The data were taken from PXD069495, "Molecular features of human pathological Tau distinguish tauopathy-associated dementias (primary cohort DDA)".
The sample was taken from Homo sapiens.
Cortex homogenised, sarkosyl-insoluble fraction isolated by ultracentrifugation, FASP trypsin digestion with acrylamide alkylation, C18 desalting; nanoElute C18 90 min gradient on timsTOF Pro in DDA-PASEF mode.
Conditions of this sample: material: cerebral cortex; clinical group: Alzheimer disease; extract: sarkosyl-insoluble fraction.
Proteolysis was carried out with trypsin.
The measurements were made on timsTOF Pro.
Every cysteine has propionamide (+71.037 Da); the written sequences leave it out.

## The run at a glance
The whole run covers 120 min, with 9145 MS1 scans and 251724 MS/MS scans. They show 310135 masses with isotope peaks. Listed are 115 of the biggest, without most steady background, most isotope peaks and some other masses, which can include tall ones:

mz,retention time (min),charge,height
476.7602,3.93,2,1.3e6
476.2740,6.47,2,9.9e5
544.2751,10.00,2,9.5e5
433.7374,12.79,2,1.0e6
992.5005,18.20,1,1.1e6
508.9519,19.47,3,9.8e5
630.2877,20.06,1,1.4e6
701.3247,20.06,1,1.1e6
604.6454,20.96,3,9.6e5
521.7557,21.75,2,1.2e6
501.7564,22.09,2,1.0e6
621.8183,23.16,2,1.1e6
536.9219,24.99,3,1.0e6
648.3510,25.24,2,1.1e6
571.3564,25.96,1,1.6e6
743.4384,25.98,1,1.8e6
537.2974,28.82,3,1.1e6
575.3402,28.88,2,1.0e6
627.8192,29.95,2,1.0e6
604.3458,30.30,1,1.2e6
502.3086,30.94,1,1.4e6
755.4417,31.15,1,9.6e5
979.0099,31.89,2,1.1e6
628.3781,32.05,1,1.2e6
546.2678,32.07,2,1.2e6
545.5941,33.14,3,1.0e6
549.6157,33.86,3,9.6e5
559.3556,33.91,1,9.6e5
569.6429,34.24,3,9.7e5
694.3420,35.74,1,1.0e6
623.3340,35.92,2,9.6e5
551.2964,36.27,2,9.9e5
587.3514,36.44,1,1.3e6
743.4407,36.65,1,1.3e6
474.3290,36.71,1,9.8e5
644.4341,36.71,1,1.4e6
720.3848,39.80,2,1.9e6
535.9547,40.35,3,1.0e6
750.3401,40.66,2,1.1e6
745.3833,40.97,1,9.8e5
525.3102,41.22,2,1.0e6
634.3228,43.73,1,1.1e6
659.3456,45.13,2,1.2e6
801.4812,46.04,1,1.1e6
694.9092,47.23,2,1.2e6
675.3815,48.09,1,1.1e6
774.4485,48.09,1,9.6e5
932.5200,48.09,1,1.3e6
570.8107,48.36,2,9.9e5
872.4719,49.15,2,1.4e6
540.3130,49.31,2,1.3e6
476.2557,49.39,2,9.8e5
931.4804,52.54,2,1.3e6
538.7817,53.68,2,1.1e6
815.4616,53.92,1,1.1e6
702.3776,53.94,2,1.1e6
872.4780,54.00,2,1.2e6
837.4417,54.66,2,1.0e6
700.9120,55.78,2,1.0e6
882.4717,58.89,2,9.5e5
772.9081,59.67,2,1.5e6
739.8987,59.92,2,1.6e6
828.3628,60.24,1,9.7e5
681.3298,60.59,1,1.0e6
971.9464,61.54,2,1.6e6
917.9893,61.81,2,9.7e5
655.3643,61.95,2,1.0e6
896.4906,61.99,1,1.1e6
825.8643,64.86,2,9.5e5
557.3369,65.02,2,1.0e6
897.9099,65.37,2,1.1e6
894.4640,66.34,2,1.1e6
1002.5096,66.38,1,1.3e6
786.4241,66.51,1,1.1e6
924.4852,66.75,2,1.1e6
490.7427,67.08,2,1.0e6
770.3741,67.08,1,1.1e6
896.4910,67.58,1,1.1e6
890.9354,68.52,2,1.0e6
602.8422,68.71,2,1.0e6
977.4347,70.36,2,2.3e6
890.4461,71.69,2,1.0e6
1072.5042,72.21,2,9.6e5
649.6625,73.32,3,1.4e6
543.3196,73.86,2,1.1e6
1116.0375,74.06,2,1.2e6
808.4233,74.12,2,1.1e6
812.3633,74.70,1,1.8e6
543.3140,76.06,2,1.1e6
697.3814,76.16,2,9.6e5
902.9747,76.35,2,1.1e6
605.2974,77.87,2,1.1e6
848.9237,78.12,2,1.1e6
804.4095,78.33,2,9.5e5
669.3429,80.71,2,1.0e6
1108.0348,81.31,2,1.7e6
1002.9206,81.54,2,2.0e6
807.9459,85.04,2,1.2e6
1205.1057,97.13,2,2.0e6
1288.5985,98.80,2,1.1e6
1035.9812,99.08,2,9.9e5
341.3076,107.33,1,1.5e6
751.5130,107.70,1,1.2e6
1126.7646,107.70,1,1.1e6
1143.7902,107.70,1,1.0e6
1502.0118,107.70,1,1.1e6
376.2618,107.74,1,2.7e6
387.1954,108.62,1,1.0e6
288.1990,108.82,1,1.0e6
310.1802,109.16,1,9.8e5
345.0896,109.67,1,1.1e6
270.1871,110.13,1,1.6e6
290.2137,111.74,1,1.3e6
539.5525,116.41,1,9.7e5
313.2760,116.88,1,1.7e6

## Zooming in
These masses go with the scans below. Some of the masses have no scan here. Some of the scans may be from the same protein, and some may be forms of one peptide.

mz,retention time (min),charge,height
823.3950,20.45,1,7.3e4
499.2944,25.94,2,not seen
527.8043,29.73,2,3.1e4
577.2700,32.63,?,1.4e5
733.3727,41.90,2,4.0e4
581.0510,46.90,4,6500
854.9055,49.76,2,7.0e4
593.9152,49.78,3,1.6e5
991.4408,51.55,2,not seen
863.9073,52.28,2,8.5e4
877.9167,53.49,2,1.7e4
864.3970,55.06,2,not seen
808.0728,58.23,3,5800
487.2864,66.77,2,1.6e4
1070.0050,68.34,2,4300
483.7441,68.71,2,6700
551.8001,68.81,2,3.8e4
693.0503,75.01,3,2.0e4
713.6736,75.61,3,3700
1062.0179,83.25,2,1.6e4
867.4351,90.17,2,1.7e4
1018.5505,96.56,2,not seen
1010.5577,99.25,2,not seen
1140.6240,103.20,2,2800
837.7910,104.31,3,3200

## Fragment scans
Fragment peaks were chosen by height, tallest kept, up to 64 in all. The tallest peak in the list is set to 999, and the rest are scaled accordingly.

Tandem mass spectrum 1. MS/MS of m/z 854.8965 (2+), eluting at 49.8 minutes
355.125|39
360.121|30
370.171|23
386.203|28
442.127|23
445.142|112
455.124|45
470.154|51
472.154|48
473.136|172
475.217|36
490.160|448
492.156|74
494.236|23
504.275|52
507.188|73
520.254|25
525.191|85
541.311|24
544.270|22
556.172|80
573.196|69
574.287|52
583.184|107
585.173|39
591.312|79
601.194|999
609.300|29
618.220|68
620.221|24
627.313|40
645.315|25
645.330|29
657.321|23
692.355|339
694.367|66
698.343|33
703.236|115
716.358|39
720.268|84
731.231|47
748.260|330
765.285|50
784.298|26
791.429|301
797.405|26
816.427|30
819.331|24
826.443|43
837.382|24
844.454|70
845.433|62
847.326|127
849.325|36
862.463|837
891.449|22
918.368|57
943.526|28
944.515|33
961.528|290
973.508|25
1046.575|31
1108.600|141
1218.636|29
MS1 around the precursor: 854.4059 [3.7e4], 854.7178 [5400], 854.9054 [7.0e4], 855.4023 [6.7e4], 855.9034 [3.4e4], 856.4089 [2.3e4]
Labelled peaks: {"y4-NH3": 386.203, "b4-NH3": 455.124, "int D[Dehydrated]ENE": 470.154, "b4": 472.154, "y5": 504.275, "a5": 573.196, "y6-NH3": 574.287, "b5-H2O": 583.184, "y6": 591.312, "b5": 601.194, "y7": 692.355, "a6": 720.268, "b6-NH3": 731.231, "b6": 748.260, "y8": 791.429, "a7": 819.331, "y9-H2O": 844.454, "y9-NH3": 845.433, "b7": 847.326, "y9": 862.463, "b8": 918.368, "y10-H2O": 943.526, "y10-NH3": 944.515, "y10": 961.528, "y11": 1108.600}
Candidate: MD[Dehydrated]ENEFVAVTSTNAAK (possible) or MDE[Dehydrated]NEFVAVTSTNAAK (unlikely) or MDENE[Dehydrated]FVAVTSTNAAK (unlikely)
Positional isomers that this scan does not fully resolve.
From: Dihydropyrimidinase-related protein 4 (DPYSL4, O14531)

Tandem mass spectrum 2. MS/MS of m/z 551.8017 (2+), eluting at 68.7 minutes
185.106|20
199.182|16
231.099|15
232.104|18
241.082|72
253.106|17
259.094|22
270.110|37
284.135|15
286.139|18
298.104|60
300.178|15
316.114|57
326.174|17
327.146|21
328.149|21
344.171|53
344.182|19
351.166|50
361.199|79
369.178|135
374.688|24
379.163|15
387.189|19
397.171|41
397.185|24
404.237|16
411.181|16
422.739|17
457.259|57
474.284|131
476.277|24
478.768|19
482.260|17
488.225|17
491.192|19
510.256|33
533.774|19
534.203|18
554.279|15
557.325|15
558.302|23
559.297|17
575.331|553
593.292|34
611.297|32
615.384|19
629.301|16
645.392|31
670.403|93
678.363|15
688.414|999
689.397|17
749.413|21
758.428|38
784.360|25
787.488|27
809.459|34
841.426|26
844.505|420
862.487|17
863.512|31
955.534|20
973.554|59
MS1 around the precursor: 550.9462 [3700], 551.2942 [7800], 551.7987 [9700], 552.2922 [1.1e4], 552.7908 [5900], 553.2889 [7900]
Labelled peaks: {"a2": 231.099, "b2-H2O": 241.082, "b2": 259.094, "int EGV": 286.139, "b3-H2O": 298.104, "b3": 316.114, "y2-NH3": 344.171, "y2": 361.199, "b4-H2O": 397.171, "y3-NH3": 457.259, "y3": 474.284, "y8-NH3^2+": 478.768, "b5-H2O": 510.256, "y4-H2O": 557.325, "y4-NH3": 558.302, "y4": 575.331, "b6-H2O": 611.297, "y5-H2O": 670.403, "y5": 688.414, "y6": 787.488, "y7": 844.505, "y8-H2O": 955.534, "y8": 973.554}
Candidate: EEGVLTLWR (confident)
From: Mitochondrial 2-oxoglutarate/malate carrier protein (SLC25A11, Q02978)

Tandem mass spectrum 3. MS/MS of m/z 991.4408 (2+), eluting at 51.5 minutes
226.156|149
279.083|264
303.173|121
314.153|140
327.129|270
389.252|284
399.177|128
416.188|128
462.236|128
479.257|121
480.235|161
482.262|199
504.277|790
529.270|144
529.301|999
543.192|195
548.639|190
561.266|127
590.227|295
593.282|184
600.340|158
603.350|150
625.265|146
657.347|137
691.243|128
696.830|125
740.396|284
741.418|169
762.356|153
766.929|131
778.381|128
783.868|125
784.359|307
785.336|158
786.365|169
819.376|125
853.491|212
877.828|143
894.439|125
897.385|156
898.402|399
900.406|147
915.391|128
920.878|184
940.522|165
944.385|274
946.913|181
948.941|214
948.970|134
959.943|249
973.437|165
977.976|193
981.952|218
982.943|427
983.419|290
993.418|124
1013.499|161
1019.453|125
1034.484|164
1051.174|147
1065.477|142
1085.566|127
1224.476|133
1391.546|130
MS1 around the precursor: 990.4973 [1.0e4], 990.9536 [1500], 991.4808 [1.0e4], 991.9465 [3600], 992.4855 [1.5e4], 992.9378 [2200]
Labelled peaks: {"b4-H2O": 327.129, "y3": 389.252, "y4": 504.277, "b6": 590.227, "y5": 603.350, "y11^2+": 696.830, "y6": 740.396, "y12^2+": 783.868, "y13^2+": 819.376, "y7": 853.491, "y15^2+": 898.402, "y8": 940.522, "y16-H2O^2+": 946.913, "precursor-NH3^2+": 982.943, "y9-H2O": 1085.566, "b11-H2O": 1224.476}
Candidate: ADSAACCDYSLHVDITR (confident)
From: Dihydropyrimidinase-related protein 4 (DPYSL4, O14531)

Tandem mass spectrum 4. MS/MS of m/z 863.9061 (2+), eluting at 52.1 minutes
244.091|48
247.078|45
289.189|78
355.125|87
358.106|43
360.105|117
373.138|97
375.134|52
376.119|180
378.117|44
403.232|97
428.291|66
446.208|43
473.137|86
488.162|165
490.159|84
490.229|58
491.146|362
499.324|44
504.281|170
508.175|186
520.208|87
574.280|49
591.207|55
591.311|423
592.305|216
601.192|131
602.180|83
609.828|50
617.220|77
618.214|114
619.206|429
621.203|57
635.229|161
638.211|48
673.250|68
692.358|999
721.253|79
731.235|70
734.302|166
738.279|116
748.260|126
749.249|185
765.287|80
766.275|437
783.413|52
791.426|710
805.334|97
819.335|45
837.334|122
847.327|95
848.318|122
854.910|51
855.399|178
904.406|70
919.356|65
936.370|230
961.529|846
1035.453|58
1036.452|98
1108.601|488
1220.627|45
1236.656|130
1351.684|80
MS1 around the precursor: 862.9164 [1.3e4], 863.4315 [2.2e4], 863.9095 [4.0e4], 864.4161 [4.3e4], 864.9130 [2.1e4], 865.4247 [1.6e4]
Labelled peaks: {"int EN": 244.091, "b2": 247.078, "y3": 289.189, "int ENE-H2O": 355.125, "b3-H2O": 358.106, "int ENE": 373.138, "b3": 376.119, "y4": 403.232, "b4-NH3": 473.137, "int DENE": 488.162, "b4": 490.159, "int NEFV": 490.229, "y5": 504.281, "int ENEF": 520.208, "y6-NH3": 574.280, "a5": 591.207, "y6": 591.311, "b5-H2O": 601.192, "b5-NH3": 602.180, "b5": 619.206, "y7": 692.358, "a6": 738.279, "b6-H2O": 748.260, "b6-NH3": 749.249, "b6": 766.275, "y8": 791.426, "b7-H2O": 847.327, "b7-NH3": 848.318, "precursor-H2O^2+": 854.910, "precursor-NH3^2+": 855.399, "b8-NH3": 919.356, "b8": 936.370, "y10": 961.529, "b9": 1035.453, "y11": 1108.601, "y12-NH3": 1220.627, "y13": 1351.684}
Candidate: MDENEFVAVTSTNAAK (confident)
From: Dihydropyrimidinase-related protein 4 (DPYSL4, O14531)

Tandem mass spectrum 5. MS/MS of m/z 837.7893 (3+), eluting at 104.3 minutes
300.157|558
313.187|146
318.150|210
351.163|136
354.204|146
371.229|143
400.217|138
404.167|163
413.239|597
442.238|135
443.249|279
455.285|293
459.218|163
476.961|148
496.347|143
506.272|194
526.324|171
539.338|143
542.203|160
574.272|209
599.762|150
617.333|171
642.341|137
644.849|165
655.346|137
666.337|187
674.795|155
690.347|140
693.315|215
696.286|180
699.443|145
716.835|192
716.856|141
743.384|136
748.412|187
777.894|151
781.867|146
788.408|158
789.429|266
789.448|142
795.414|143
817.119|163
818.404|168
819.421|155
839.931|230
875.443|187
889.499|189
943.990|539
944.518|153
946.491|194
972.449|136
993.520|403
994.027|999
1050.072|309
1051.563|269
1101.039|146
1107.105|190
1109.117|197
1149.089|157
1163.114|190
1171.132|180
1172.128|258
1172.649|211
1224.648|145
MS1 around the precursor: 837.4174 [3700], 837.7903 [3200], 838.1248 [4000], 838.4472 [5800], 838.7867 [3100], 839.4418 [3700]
Labelled peaks: {"b3": 300.157, "b4": 413.239, "b5": 526.324, "y8": 875.443, "y17^2+": 993.520, "y20^2+": 1171.132}
Candidate: LGELLHQGRYREALAAACEALR (possible)
From: LON peptidase N-terminal domain and RING finger protein 1 (LONRF1, Q17RB8), if the peptide is right

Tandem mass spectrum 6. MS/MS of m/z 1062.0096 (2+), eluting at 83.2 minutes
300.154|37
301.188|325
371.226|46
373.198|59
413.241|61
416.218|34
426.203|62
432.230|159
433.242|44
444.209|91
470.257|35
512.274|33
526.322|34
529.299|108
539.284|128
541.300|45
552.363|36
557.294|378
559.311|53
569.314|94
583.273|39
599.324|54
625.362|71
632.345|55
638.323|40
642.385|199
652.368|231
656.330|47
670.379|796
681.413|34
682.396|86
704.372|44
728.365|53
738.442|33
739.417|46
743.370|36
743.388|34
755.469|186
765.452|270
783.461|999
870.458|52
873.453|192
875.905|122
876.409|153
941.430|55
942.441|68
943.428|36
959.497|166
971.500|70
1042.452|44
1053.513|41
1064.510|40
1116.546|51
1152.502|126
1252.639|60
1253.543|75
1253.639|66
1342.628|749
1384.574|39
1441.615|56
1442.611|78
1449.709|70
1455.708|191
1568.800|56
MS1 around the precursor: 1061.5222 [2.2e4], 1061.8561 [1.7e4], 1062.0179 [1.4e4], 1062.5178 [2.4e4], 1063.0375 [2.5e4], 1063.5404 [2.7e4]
Labelled peaks: {"b3": 373.198, "y4-NH3": 416.218, "y4": 433.242, "b5": 569.314, "b6": 682.396, "b7": 739.417, "b8": 870.458, "y16^2+": 875.905, "y16^2+ isotope": 876.409, "y17^2+": 941.430, "b9": 971.500, "y10": 1152.502, "y11": 1253.543, "y12": 1384.574, "y13": 1441.615, "y13 isotope": 1442.611}
Candidate: LQMPVLGMTPADDFCQGTK (probable)
From: Dihydropyrimidinase-related protein 4 (DPYSL4, O14531)

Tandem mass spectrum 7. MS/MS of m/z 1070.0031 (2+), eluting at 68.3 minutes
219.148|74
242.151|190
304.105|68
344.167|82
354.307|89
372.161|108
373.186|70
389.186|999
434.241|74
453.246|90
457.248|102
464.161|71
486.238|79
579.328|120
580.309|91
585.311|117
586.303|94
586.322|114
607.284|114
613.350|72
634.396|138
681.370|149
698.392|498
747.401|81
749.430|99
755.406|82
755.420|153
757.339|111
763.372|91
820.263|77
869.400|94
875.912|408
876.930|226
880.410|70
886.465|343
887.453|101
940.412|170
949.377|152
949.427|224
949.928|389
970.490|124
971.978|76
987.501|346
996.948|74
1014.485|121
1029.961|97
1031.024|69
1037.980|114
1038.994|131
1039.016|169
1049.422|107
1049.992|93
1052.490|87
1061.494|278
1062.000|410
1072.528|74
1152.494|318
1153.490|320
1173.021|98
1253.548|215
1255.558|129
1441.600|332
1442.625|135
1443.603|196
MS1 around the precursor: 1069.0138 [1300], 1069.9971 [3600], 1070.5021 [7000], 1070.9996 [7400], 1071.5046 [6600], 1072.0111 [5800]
Against scan 6, this peptide measures about 15.99 Da heavier. Shared peaks include that scan's y10, y11, y13 and y16^2+. Shifted by that mass: scan 6's b3 to 389.186, b5 to 585.311, b6 to 698.392, b7 to 755.406, b8 to 886.465.
Labelled peaks: {"b2": 242.151, "int M[Oxidation]PV": 344.167, "b3-NH3": 372.161, "b3": 389.186, "int M[Oxidation]PVL": 457.248, "b4": 486.238, "b5": 585.311, "y5": 607.284, "b6-CH4SO": 634.396, "b6-NH3": 681.370, "b6": 698.392, "b7": 755.406, "y16^2+": 875.912, "b8": 886.465, "y17-H2O^2+": 940.412, "y17^2+": 949.427, "y17^2+ isotope": 949.928, "b9-NH3": 970.490, "b9": 987.501, "precursor-NH3^2+": 1061.494, "precursor-NH3^2+ isotope": 1062.000, "y10": 1152.494, "y10 isotope": 1153.490, "y11": 1253.548, "y13": 1441.600}
Candidate: LQM[Oxidation]PVLGMTPADDFCQGTK (confident)
From: Dihydropyrimidinase-related protein 4 (DPYSL4, O14531)

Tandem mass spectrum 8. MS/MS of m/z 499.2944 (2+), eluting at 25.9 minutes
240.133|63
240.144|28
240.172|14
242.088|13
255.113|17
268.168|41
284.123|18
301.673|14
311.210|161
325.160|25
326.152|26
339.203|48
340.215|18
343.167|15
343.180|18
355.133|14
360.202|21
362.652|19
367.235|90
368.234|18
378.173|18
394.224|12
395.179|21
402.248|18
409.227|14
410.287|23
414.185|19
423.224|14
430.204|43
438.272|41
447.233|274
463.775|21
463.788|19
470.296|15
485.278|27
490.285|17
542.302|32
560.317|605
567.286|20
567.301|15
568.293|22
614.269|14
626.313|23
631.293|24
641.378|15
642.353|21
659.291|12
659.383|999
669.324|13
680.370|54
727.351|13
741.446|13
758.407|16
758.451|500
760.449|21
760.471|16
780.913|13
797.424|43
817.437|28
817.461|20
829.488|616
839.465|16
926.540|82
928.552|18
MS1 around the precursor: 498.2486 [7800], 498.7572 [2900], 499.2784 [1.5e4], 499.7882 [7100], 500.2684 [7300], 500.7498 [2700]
Labelled peaks: {"b3": 240.133, "int PAV": 268.168, "a4": 311.210, "b4": 339.203, "y3-NH3": 343.167, "y3": 360.202, "int PAVV": 367.235, "y4-NH3": 430.204, "b5": 438.272, "y4": 447.233, "y9^2+": 463.775, "precursor-H2O^2+": 490.285, "y5-H2O": 542.302, "y5": 560.317, "y6-H2O": 641.378, "y6-NH3": 642.353, "y6": 659.383, "y7": 758.451, "y8": 829.488, "y9": 926.540}
Candidate: APAVVISQGR (confident)
From: Dihydropyrimidinase-related protein 4 (DPYSL4, O14531)

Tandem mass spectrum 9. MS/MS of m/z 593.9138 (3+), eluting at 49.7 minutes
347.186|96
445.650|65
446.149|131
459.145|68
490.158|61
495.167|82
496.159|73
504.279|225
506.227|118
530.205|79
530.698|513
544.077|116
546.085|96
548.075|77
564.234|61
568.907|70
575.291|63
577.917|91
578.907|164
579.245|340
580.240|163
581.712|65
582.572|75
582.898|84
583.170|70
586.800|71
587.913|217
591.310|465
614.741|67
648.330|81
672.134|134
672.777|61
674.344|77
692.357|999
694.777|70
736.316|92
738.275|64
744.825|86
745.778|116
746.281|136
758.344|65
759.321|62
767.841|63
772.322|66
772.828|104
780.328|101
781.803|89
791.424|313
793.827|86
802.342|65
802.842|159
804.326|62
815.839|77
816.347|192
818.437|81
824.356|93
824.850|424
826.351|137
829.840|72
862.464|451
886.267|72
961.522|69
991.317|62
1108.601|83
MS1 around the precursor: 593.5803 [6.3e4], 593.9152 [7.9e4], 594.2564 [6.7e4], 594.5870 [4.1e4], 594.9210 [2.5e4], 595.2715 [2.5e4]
Against scan 4, the neutral mass is about 52.92 Da heavier. Recurring here: that scan's b4, y5, y6, y7, y8, y10 and y11.
Labelled peaks: {"b4": 490.158, "y5": 504.279, "y6": 591.310, "y7-H2O": 674.344, "y7": 692.357, "y8": 791.424, "y15-H2O^2+": 815.839, "y9": 862.464, "y10": 961.522, "y11": 1108.601}
Candidate: MDENEFVAVTSTNAAK with an iron(III) ion in place of three protons (+52.911 Da); the site is not settled (probable)
From: Dihydropyrimidinase-related protein 4 (DPYSL4, O14531)

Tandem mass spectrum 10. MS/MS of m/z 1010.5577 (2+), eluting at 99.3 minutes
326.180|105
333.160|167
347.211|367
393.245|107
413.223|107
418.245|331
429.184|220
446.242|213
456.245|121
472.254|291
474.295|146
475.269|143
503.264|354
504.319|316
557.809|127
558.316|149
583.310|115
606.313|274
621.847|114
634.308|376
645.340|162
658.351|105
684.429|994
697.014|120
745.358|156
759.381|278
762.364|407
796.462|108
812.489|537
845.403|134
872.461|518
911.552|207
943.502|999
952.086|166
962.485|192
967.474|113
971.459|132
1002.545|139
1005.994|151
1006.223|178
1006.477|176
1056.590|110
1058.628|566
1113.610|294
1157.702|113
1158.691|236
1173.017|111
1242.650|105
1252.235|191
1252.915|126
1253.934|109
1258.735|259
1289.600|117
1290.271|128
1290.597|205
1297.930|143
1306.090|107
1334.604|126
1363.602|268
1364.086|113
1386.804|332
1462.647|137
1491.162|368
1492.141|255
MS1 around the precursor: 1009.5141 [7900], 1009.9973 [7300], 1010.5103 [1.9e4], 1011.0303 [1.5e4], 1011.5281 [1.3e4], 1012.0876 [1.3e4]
Labelled peaks: {"a5": 418.245, "b5": 446.242, "int FVQP": 472.254, "y4": 474.295, "a6": 475.269, "b6": 503.264, "a7": 606.313, "b7": 634.308, "y6": 684.429, "b9": 762.364, "y7": 812.489, "b10-H2O": 845.403, "y8": 911.552, "b11": 962.485, "y9": 1058.628, "y10": 1157.702, "y11": 1258.735, "y13": 1386.804}
Candidate: FGGLAGMGATVFVQPLDLVK (confident)
From: Mitochondrial 2-oxoglutarate/malate carrier protein (SLC25A11, Q02978)

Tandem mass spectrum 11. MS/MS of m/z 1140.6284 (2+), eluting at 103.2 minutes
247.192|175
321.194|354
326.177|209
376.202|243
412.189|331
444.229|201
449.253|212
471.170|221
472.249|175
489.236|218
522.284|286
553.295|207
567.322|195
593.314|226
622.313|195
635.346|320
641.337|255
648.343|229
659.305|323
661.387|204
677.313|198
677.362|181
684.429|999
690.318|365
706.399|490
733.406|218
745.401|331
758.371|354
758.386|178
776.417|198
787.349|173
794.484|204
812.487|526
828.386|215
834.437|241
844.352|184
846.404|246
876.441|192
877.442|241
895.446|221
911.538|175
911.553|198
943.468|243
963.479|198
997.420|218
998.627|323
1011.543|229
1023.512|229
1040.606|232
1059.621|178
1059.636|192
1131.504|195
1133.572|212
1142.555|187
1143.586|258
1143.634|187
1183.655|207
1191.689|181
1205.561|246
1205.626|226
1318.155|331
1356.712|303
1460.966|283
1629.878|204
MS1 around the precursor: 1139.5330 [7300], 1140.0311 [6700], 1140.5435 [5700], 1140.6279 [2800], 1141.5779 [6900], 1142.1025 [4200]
Relative to scan 10, this peptide measures about 260.14 Da heavier. The peaks in common include scan 10's y6, y7 and y8. Moved by the same mass: that scan's b5 to 706.399 (b7 here).
Labelled peaks: {"b6": 635.346, "y6": 684.429, "b7": 706.399, "b8-H2O": 745.401, "y7-H2O": 794.484, "y7": 812.487, "b9-H2O": 876.441, "y8": 911.553, "y9-H2O": 1040.606}
Candidate: FLFGGLAGMGATVFVQPLDLVK (possible)
From: Mitochondrial 2-oxoglutarate/malate carrier protein (SLC25A11, Q02978), if the peptide is right

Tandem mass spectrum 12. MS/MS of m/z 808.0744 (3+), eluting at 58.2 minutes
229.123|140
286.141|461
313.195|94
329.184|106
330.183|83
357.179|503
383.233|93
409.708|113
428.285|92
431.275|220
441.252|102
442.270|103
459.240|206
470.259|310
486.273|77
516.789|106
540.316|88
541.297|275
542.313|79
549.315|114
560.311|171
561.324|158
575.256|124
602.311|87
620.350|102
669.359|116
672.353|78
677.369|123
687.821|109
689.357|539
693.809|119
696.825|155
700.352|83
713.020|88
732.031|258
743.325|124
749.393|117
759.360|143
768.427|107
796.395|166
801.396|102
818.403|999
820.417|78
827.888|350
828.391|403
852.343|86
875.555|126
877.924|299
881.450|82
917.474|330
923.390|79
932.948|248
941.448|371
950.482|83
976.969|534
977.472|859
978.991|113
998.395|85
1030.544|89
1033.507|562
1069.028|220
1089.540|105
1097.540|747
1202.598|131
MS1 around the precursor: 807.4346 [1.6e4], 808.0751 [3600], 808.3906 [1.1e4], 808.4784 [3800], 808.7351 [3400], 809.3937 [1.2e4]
Labelled peaks: {"b3": 286.141, "a4": 329.184, "b4": 357.179, "y6^2+": 409.708, "y3": 431.275, "y7^2+": 459.240, "b5": 470.259, "b6": 541.297, "y4-H2O": 542.313, "y4": 560.311, "b7": 669.359, "b14-H2O^2+": 687.821, "y5": 689.357, "b14^2+": 696.825, "y19^3+": 713.020, "y20^3+": 732.031, "y13^2+": 759.360, "b8": 768.427, "y6": 818.403, "y14^2+": 827.888, "y14^2+ isotope": 828.391, "y7": 917.474, "y16-NH3^2+": 932.948, "y16^2+": 941.448, "y17^2+": 976.969, "y17^2+ isotope": 977.472, "y8": 1030.544, "y18^2+": 1033.507, "y19^2+": 1069.028, "y20^2+": 1097.540, "y10": 1202.598}
Candidate: DLGALAQVHAEN[Deamidated]GDIVEEEQKR (probable)
From: Dihydropyrimidinase-related protein 4 (DPYSL4, O14531)

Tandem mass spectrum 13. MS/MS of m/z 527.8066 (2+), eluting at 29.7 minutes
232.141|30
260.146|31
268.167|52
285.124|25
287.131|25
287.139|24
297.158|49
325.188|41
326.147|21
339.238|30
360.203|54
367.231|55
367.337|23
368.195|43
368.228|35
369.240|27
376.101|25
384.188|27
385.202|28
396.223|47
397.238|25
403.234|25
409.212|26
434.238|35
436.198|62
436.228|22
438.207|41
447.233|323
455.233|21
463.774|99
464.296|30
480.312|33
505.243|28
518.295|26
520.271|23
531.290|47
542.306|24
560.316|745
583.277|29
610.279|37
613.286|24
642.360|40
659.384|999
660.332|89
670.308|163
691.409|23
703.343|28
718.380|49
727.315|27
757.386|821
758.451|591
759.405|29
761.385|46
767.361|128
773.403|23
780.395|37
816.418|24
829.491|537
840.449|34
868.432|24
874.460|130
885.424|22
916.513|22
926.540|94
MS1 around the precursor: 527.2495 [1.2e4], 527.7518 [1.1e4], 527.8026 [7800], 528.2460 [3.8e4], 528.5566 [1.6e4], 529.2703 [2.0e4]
Compared with scan 8, this peptide measures about 57.02 Da heavier. Recurring here: that scan's y3, y4, y5, y6, y7, y8, y9 and y9^2+. Moved by the same mass: that scan's b3 to 297.158 (b4 here), b4 to 396.223 (b5 here).
Labelled peaks: {"y2": 232.141, "int PAV": 268.167, "b4": 297.158, "y3": 360.203, "a5": 368.228, "b5": 396.223, "y4": 447.233, "y9^2+": 463.774, "y5-H2O": 542.306, "y5": 560.316, "y6-NH3": 642.360, "y6": 659.384, "y7": 758.451, "y8": 829.491, "y9": 926.540}
Candidate: GAPAVVISQGR (confident)
From: Dihydropyrimidinase-related protein 4 (DPYSL4, O14531)

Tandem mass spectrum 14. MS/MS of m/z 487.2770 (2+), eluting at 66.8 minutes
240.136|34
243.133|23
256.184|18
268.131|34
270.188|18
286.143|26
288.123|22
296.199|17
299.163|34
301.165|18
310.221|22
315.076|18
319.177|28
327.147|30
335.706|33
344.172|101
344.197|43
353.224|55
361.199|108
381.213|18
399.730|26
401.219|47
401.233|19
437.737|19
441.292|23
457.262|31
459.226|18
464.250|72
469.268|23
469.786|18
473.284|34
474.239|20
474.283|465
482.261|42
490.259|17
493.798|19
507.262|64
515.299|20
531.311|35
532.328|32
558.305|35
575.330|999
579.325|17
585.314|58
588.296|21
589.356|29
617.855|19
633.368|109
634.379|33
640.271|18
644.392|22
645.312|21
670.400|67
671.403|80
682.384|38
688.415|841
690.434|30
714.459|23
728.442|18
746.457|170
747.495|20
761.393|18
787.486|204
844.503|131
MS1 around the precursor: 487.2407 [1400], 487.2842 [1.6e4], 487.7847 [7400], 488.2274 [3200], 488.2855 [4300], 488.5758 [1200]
Compared with scan 2, this peptide measures about 129.05 Da lighter. Recurring here: scan 2's y2, y3, y4, y5, y6 and y7.
Labelled peaks: {"b3-H2O": 268.131, "b3": 286.143, "y5-H2O^2+": 335.706, "y2-NH3": 344.172, "y2": 361.199, "b4-H2O": 381.213, "int TLW": 401.219, "y3-NH3": 457.262, "y3": 474.283, "b5-H2O": 482.261, "y4-NH3": 558.305, "y4": 575.330, "y5-H2O": 670.400, "y5": 688.415, "y6": 787.486, "y7": 844.503}
Candidate: EGVLTLWR (confident)
From: Mitochondrial 2-oxoglutarate/malate carrier protein (SLC25A11, Q02978)

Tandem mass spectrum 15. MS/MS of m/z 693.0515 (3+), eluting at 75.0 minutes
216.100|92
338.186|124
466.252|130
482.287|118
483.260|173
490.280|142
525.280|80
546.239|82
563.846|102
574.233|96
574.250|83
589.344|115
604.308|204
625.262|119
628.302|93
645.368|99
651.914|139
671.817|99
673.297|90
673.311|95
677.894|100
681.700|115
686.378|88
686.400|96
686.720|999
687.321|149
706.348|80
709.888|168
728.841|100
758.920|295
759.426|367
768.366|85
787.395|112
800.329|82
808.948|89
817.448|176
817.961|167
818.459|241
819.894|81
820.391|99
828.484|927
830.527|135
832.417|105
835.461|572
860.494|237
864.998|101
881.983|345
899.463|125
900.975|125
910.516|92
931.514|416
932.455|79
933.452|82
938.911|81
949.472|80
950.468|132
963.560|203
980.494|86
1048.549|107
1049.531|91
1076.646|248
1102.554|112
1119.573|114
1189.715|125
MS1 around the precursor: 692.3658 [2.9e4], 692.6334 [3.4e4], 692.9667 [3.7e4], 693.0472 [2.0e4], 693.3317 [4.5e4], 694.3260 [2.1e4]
Labelled peaks: {"b2": 216.100, "y9^2+": 482.287, "y4": 483.260, "int PGVVH": 490.280, "int PGVVHV": 589.344, "y12^2+": 651.914, "y15-NH3^2+": 808.948, "y15^2+": 817.448, "y8": 835.461, "y16^2+": 881.983, "y17^2+": 931.514, "y9": 963.560, "y10": 1076.646, "y11": 1189.715}
Candidate: SQVETDDLILKPGVVHVID (confident)
From: Aquaporin-4 (AQP4, P55087)

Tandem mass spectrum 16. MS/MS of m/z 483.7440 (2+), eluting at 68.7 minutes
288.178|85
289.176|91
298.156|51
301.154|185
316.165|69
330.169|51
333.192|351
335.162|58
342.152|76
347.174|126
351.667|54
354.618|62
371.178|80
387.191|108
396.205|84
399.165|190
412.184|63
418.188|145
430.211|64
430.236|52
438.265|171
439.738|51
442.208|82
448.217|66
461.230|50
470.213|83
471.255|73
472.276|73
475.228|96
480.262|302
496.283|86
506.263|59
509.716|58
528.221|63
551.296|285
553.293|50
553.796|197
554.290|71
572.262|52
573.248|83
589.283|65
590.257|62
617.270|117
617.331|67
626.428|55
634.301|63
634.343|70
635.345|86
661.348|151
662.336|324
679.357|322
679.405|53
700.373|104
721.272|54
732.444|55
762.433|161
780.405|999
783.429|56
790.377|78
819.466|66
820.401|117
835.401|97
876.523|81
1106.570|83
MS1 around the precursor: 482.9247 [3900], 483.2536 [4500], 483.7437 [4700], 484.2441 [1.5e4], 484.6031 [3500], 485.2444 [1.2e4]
Labelled peaks: {"y2-NH3": 316.165, "y2": 333.192, "int QAF": 347.174, "b3-NH3": 399.165, "int TQAF": 448.217, "precursor-NH3^2+": 475.228, "y3": 480.262, "y4": 551.296, "b5-NH3": 617.270, "b5": 634.301, "y5-NH3": 662.336, "y5": 679.357, "y6": 780.405}
Candidate: WTQAFWK (confident)
From: Aquaporin-4 (AQP4, P55087)

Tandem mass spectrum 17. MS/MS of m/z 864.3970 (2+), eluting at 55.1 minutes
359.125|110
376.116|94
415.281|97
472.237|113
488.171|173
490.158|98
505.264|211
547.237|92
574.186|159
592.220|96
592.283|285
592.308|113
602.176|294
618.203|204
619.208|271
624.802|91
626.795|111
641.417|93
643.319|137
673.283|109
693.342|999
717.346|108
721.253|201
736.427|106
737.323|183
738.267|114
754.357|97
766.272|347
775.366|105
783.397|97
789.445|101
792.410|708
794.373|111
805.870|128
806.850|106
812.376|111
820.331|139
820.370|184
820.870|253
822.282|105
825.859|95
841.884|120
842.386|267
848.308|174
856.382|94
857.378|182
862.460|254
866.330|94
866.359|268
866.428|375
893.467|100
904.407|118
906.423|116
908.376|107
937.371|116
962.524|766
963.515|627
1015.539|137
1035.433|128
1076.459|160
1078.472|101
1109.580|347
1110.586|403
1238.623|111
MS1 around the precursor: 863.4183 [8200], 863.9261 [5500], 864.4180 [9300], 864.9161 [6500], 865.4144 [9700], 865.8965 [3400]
Compared with scan 4, the neutral mass is about 0.98 Da heavier. The peaks in common include scan 4's b3, b4, b5, b6 and b9. Shifted by that mass: scan 4's y5 to 505.264, y6 to 592.283, y7 to 693.342, y8 to 792.410, y10 to 962.524.
Labelled peaks: {"b3": 376.116, "b4": 490.158, "y5": 505.264, "y6": 592.283, "b5-NH3": 602.176, "b5": 619.208, "y7": 693.342, "b6": 766.272, "y8": 792.410, "b7-NH3": 848.308, "y10": 962.524, "b9": 1035.433, "y11": 1109.580, "y11 isotope": 1110.586, "y12": 1238.623}
Candidate: MDENEFVAVTSTN[Deamidated]AAK (probable)
From: Dihydropyrimidinase-related protein 4 (DPYSL4, O14531)

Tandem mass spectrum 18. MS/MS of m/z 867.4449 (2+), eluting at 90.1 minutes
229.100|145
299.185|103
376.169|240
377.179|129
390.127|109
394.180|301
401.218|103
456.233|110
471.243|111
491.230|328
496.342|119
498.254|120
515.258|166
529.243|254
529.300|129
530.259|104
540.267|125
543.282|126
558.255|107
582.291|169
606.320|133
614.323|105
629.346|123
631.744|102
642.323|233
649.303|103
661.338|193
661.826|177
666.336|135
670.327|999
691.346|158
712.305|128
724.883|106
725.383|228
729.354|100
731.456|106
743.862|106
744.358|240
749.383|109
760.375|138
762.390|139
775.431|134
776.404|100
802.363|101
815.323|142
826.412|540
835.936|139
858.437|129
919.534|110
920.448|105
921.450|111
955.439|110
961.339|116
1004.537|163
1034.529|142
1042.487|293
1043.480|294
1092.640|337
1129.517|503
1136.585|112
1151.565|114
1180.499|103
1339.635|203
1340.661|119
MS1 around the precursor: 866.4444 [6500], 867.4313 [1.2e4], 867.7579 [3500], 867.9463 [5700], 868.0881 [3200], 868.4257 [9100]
Labelled peaks: no assignments
Candidate: unknown

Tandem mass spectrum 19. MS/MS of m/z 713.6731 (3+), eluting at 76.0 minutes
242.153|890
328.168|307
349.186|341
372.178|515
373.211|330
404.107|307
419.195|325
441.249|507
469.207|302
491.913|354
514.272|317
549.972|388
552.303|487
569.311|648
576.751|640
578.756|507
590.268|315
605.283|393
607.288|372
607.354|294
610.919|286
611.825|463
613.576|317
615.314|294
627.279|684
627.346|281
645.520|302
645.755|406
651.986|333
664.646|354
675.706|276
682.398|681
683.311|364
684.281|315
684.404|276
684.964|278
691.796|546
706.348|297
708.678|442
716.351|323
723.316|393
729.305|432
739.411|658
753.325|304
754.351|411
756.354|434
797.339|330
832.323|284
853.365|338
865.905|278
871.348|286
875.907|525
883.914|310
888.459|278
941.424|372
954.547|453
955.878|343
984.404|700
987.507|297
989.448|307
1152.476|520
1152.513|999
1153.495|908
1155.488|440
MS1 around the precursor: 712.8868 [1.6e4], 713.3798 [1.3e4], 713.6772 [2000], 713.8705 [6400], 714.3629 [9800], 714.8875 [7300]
The same neutral mass as scan 7, in a different charge state, but 8 min later. A modification may sit on another residue here, which would move the fragments between the two sites. The peaks in common include scan 7's b2, b9, y5 and y10.
Labelled peaks: {"b2": 242.153, "int MPV": 328.168, "int LGM[Oxidation]T": 419.195, "int PVLGM[Oxidation]": 514.272, "b5": 569.311, "y10^2+": 576.751, "y5-NH3": 590.268, "y5": 607.288, "y11^2+": 627.279, "b6": 682.398, "y12-H2O^2+": 691.796, "y13^2+": 729.305, "b7": 739.411, "y6": 754.351, "y16^2+": 883.914, "y8": 984.404, "b9": 987.507, "y10": 1152.513}
Candidate: LQMPVLGM[Oxidation]TPADDFCQGTK (confident)
From: Dihydropyrimidinase-related protein 4 (DPYSL4, O14531)

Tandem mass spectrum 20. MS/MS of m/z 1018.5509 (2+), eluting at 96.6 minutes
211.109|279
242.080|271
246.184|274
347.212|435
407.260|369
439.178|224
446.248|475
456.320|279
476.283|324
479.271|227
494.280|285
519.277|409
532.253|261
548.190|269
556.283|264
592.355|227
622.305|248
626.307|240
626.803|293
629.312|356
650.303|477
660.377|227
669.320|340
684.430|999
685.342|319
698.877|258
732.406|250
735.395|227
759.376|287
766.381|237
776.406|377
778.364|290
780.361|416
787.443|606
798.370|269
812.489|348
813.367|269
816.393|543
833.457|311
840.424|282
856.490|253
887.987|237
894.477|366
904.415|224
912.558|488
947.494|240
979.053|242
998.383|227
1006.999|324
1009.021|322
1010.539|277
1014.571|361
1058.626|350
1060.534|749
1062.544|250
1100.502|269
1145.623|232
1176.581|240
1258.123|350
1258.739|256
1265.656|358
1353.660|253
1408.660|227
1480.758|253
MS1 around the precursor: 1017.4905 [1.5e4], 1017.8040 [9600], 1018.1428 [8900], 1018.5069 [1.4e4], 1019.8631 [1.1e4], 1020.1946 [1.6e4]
Relative to scan 10, the neutral mass is about 15.99 Da heavier. Recurring here: scan 10's b5, y6, y7, y9 and y11. Moved by the same mass: that scan's b7 to 650.303, b9 to 778.364.
Labelled peaks: {"y2": 246.184, "b5": 446.248, "a7": 622.305, "b7": 650.303, "y6": 684.430, "b9": 778.364, "y7": 812.489, "y17^2+": 887.987, "y9": 1058.626, "y11": 1258.739}
Candidate: FGGLAGM[Oxidation]GATVFVQPLDLVK (likely)
From: Mitochondrial 2-oxoglutarate/malate carrier protein (SLC25A11, Q02978), if the peptide is right

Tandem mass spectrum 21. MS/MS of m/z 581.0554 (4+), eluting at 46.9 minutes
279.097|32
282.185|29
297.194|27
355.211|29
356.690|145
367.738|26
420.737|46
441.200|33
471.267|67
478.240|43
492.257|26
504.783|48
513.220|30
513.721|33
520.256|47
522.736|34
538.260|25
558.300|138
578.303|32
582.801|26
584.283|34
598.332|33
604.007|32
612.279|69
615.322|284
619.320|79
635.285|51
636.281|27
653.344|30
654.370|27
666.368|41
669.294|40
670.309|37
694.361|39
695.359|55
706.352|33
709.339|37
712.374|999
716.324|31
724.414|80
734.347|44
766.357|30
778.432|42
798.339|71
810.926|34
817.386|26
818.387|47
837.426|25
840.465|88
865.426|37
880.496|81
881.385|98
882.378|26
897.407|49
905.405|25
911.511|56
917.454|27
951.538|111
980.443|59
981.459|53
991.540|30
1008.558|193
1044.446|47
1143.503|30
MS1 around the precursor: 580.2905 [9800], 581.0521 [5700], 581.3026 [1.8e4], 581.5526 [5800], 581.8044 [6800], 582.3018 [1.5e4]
Labelled peaks: {"int YD": 279.097, "int PAK": 297.194, "y8^2+": 356.690, "y9^2+": 420.737, "y5": 471.267, "y11^2+": 504.783, "y6": 558.300, "y7": 615.322, "y13-NH3^2+": 619.320, "y8-H2O": 694.361, "int PVHEVM[Oxidation]": 709.339, "y8": 712.374, "y9": 840.465, "y10": 911.511, "b18-NH3^2+": 917.454, "y11-NH3": 991.540, "y11": 1008.558}
Candidate: GLYDGPVHEVM[Oxidation]VPAKPGSGAPAR (probable)
From: Dihydropyrimidinase-related protein 4 (DPYSL4, O14531)

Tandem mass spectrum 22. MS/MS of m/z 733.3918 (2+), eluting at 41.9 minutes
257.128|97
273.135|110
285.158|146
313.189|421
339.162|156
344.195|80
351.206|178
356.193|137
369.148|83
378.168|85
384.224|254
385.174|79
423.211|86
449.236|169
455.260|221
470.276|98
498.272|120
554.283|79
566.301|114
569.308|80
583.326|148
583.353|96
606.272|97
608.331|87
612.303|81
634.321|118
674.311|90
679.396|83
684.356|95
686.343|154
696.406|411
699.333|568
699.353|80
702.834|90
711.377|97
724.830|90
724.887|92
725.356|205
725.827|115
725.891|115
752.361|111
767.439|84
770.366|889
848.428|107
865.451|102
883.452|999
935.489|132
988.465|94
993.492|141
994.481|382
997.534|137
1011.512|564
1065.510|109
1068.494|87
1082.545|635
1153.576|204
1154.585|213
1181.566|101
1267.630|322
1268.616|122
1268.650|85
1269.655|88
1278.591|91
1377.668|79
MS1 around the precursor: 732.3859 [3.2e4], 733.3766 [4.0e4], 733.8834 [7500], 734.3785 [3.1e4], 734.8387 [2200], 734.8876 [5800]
Labelled peaks: {"int VNA": 285.158, "b3": 313.189, "y3-H2O": 344.195, "int VNAA": 356.193, "b4": 384.224, "y4": 449.236, "b5": 455.260, "b6-NH3": 566.301, "b6": 583.326, "y5": 612.303, "y12^2+": 634.321, "b7": 696.406, "y6": 699.333, "precursor-NH3^2+": 724.887, "y7-H2O": 752.361, "b8": 767.439, "y7": 770.366, "y8-H2O": 865.451, "y8": 883.452, "y9-H2O": 993.492, "y9-NH3": 994.481, "y9": 1011.512, "y10-NH3": 1065.510, "y10": 1082.545, "y11": 1153.576, "y11 isotope": 1154.585, "y12": 1267.630}
Candidate: VVNAAQLASYSQSK (confident)
From: Mitochondrial 2-oxoglutarate/malate carrier protein (SLC25A11, Q02978)

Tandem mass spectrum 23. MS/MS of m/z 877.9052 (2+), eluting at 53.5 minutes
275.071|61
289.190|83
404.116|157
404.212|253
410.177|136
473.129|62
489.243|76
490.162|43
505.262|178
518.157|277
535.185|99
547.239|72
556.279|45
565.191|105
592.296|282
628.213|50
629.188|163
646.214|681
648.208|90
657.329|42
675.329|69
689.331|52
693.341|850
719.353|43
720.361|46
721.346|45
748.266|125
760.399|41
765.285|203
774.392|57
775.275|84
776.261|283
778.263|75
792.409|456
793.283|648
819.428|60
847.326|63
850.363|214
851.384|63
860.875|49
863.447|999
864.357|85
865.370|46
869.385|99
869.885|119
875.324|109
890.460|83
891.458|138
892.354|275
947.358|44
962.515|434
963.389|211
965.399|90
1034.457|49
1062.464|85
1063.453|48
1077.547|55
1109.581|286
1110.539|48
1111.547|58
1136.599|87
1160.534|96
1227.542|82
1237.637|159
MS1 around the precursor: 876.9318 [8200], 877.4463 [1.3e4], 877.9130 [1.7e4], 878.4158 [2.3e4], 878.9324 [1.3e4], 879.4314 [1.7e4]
Labelled peaks: {"b2": 275.071, "y3": 289.190, "b3": 404.116, "a4": 490.162, "b4": 518.157, "b5-H2O": 629.188, "y7-NH3": 675.329, "y8-NH3": 774.392, "b6-H2O": 776.261, "precursor-NH3^2+": 869.385, "precursor-NH3^2+ isotope": 869.885, "b7-H2O": 875.324, "b8-NH3": 947.358, "b9": 1063.453, "y12": 1237.637}
Candidate: [Formyl]-MDENEFVAVTSTNAAK (unlikely) or MDENEFVAVTS[Formyl]TNAAK (unlikely)
Positional isomers that this scan does not fully resolve.
From: Dihydropyrimidinase-related protein 4 (DPYSL4, O14531), if the peptide is right

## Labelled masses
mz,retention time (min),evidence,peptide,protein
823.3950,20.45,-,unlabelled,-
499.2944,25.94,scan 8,APAVVISQGR,DPYSL4
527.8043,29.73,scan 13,GAPAVVISQGR,DPYSL4
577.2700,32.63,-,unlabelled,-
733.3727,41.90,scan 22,VVNAAQLASYSQSK,SLC25A11
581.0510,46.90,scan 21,GLYDGPVHEVM[Oxidation]VPAKPGSGAPAR,DPYSL4
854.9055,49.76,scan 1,MD[Dehydrated]ENEFVAVTSTNAAK (site uncertain),DPYSL4
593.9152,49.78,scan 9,"MDENEFVAVTSTNAAK plus an iron(III) ion in place of three protons (+52.911 Da), site not determined",DPYSL4
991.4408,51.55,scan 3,ADSAACCDYSLHVDITR,DPYSL4
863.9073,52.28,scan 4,MDENEFVAVTSTNAAK,DPYSL4
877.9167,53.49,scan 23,[Formyl]-MDENEFVAVTSTNAAK (only a guess),"DPYSL4, if the peptide is right"
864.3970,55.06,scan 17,MDENEFVAVTSTN[Deamidated]AAK,DPYSL4
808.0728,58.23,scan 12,DLGALAQVHAEN[Deamidated]GDIVEEEQKR,DPYSL4
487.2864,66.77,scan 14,EGVLTLWR,SLC25A11
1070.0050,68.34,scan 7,LQM[Oxidation]PVLGMTPADDFCQGTK,DPYSL4
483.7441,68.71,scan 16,WTQAFWK,AQP4
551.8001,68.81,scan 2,EEGVLTLWR,SLC25A11
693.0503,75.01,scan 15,SQVETDDLILKPGVVHVID,AQP4
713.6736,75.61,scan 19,LQMPVLGM[Oxidation]TPADDFCQGTK,DPYSL4
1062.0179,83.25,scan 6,LQMPVLGMTPADDFCQGTK,DPYSL4
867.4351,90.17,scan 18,unlabelled,-
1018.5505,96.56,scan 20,FGGLAGM[Oxidation]GATVFVQPLDLVK (uncertain),"SLC25A11, if the peptide is right"
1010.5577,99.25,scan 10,FGGLAGMGATVFVQPLDLVK,SLC25A11
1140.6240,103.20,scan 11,FLFGGLAGMGATVFVQPLDLVK (uncertain),"SLC25A11, if the peptide is right"
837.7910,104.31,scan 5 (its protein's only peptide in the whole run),LGELLHQGRYREALAAACEALR (uncertain),"LONRF1, if the peptide is right (rests on one peptide)"

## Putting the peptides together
- Scans 1, 3, 4, 6, 7, 8, 9, 12, 13, 17, 19 and 21: 7 peptides of Dihydropyrimidinase-related protein 4 (DPYSL4, O14531). These scans cover residues 76-94, 127-143, 190-211, 375-390, 441-451 and 497-519 of its 572 residues. Scan 23 may belong here too.
- Scans 2, 10, 14 and 22: 4 peptides of Mitochondrial 2-oxoglutarate/malate carrier protein (SLC25A11, Q02978). These scans cover residues 27-46, 174-182 and 193-206 of its 314 residues. Scans 11 and 20 may belong here too.
- Scans 15 and 16: 2 peptides of Aquaporin-4 (AQP4, P55087). These scans cover residues 30-36 and 285-303 of its 323 residues.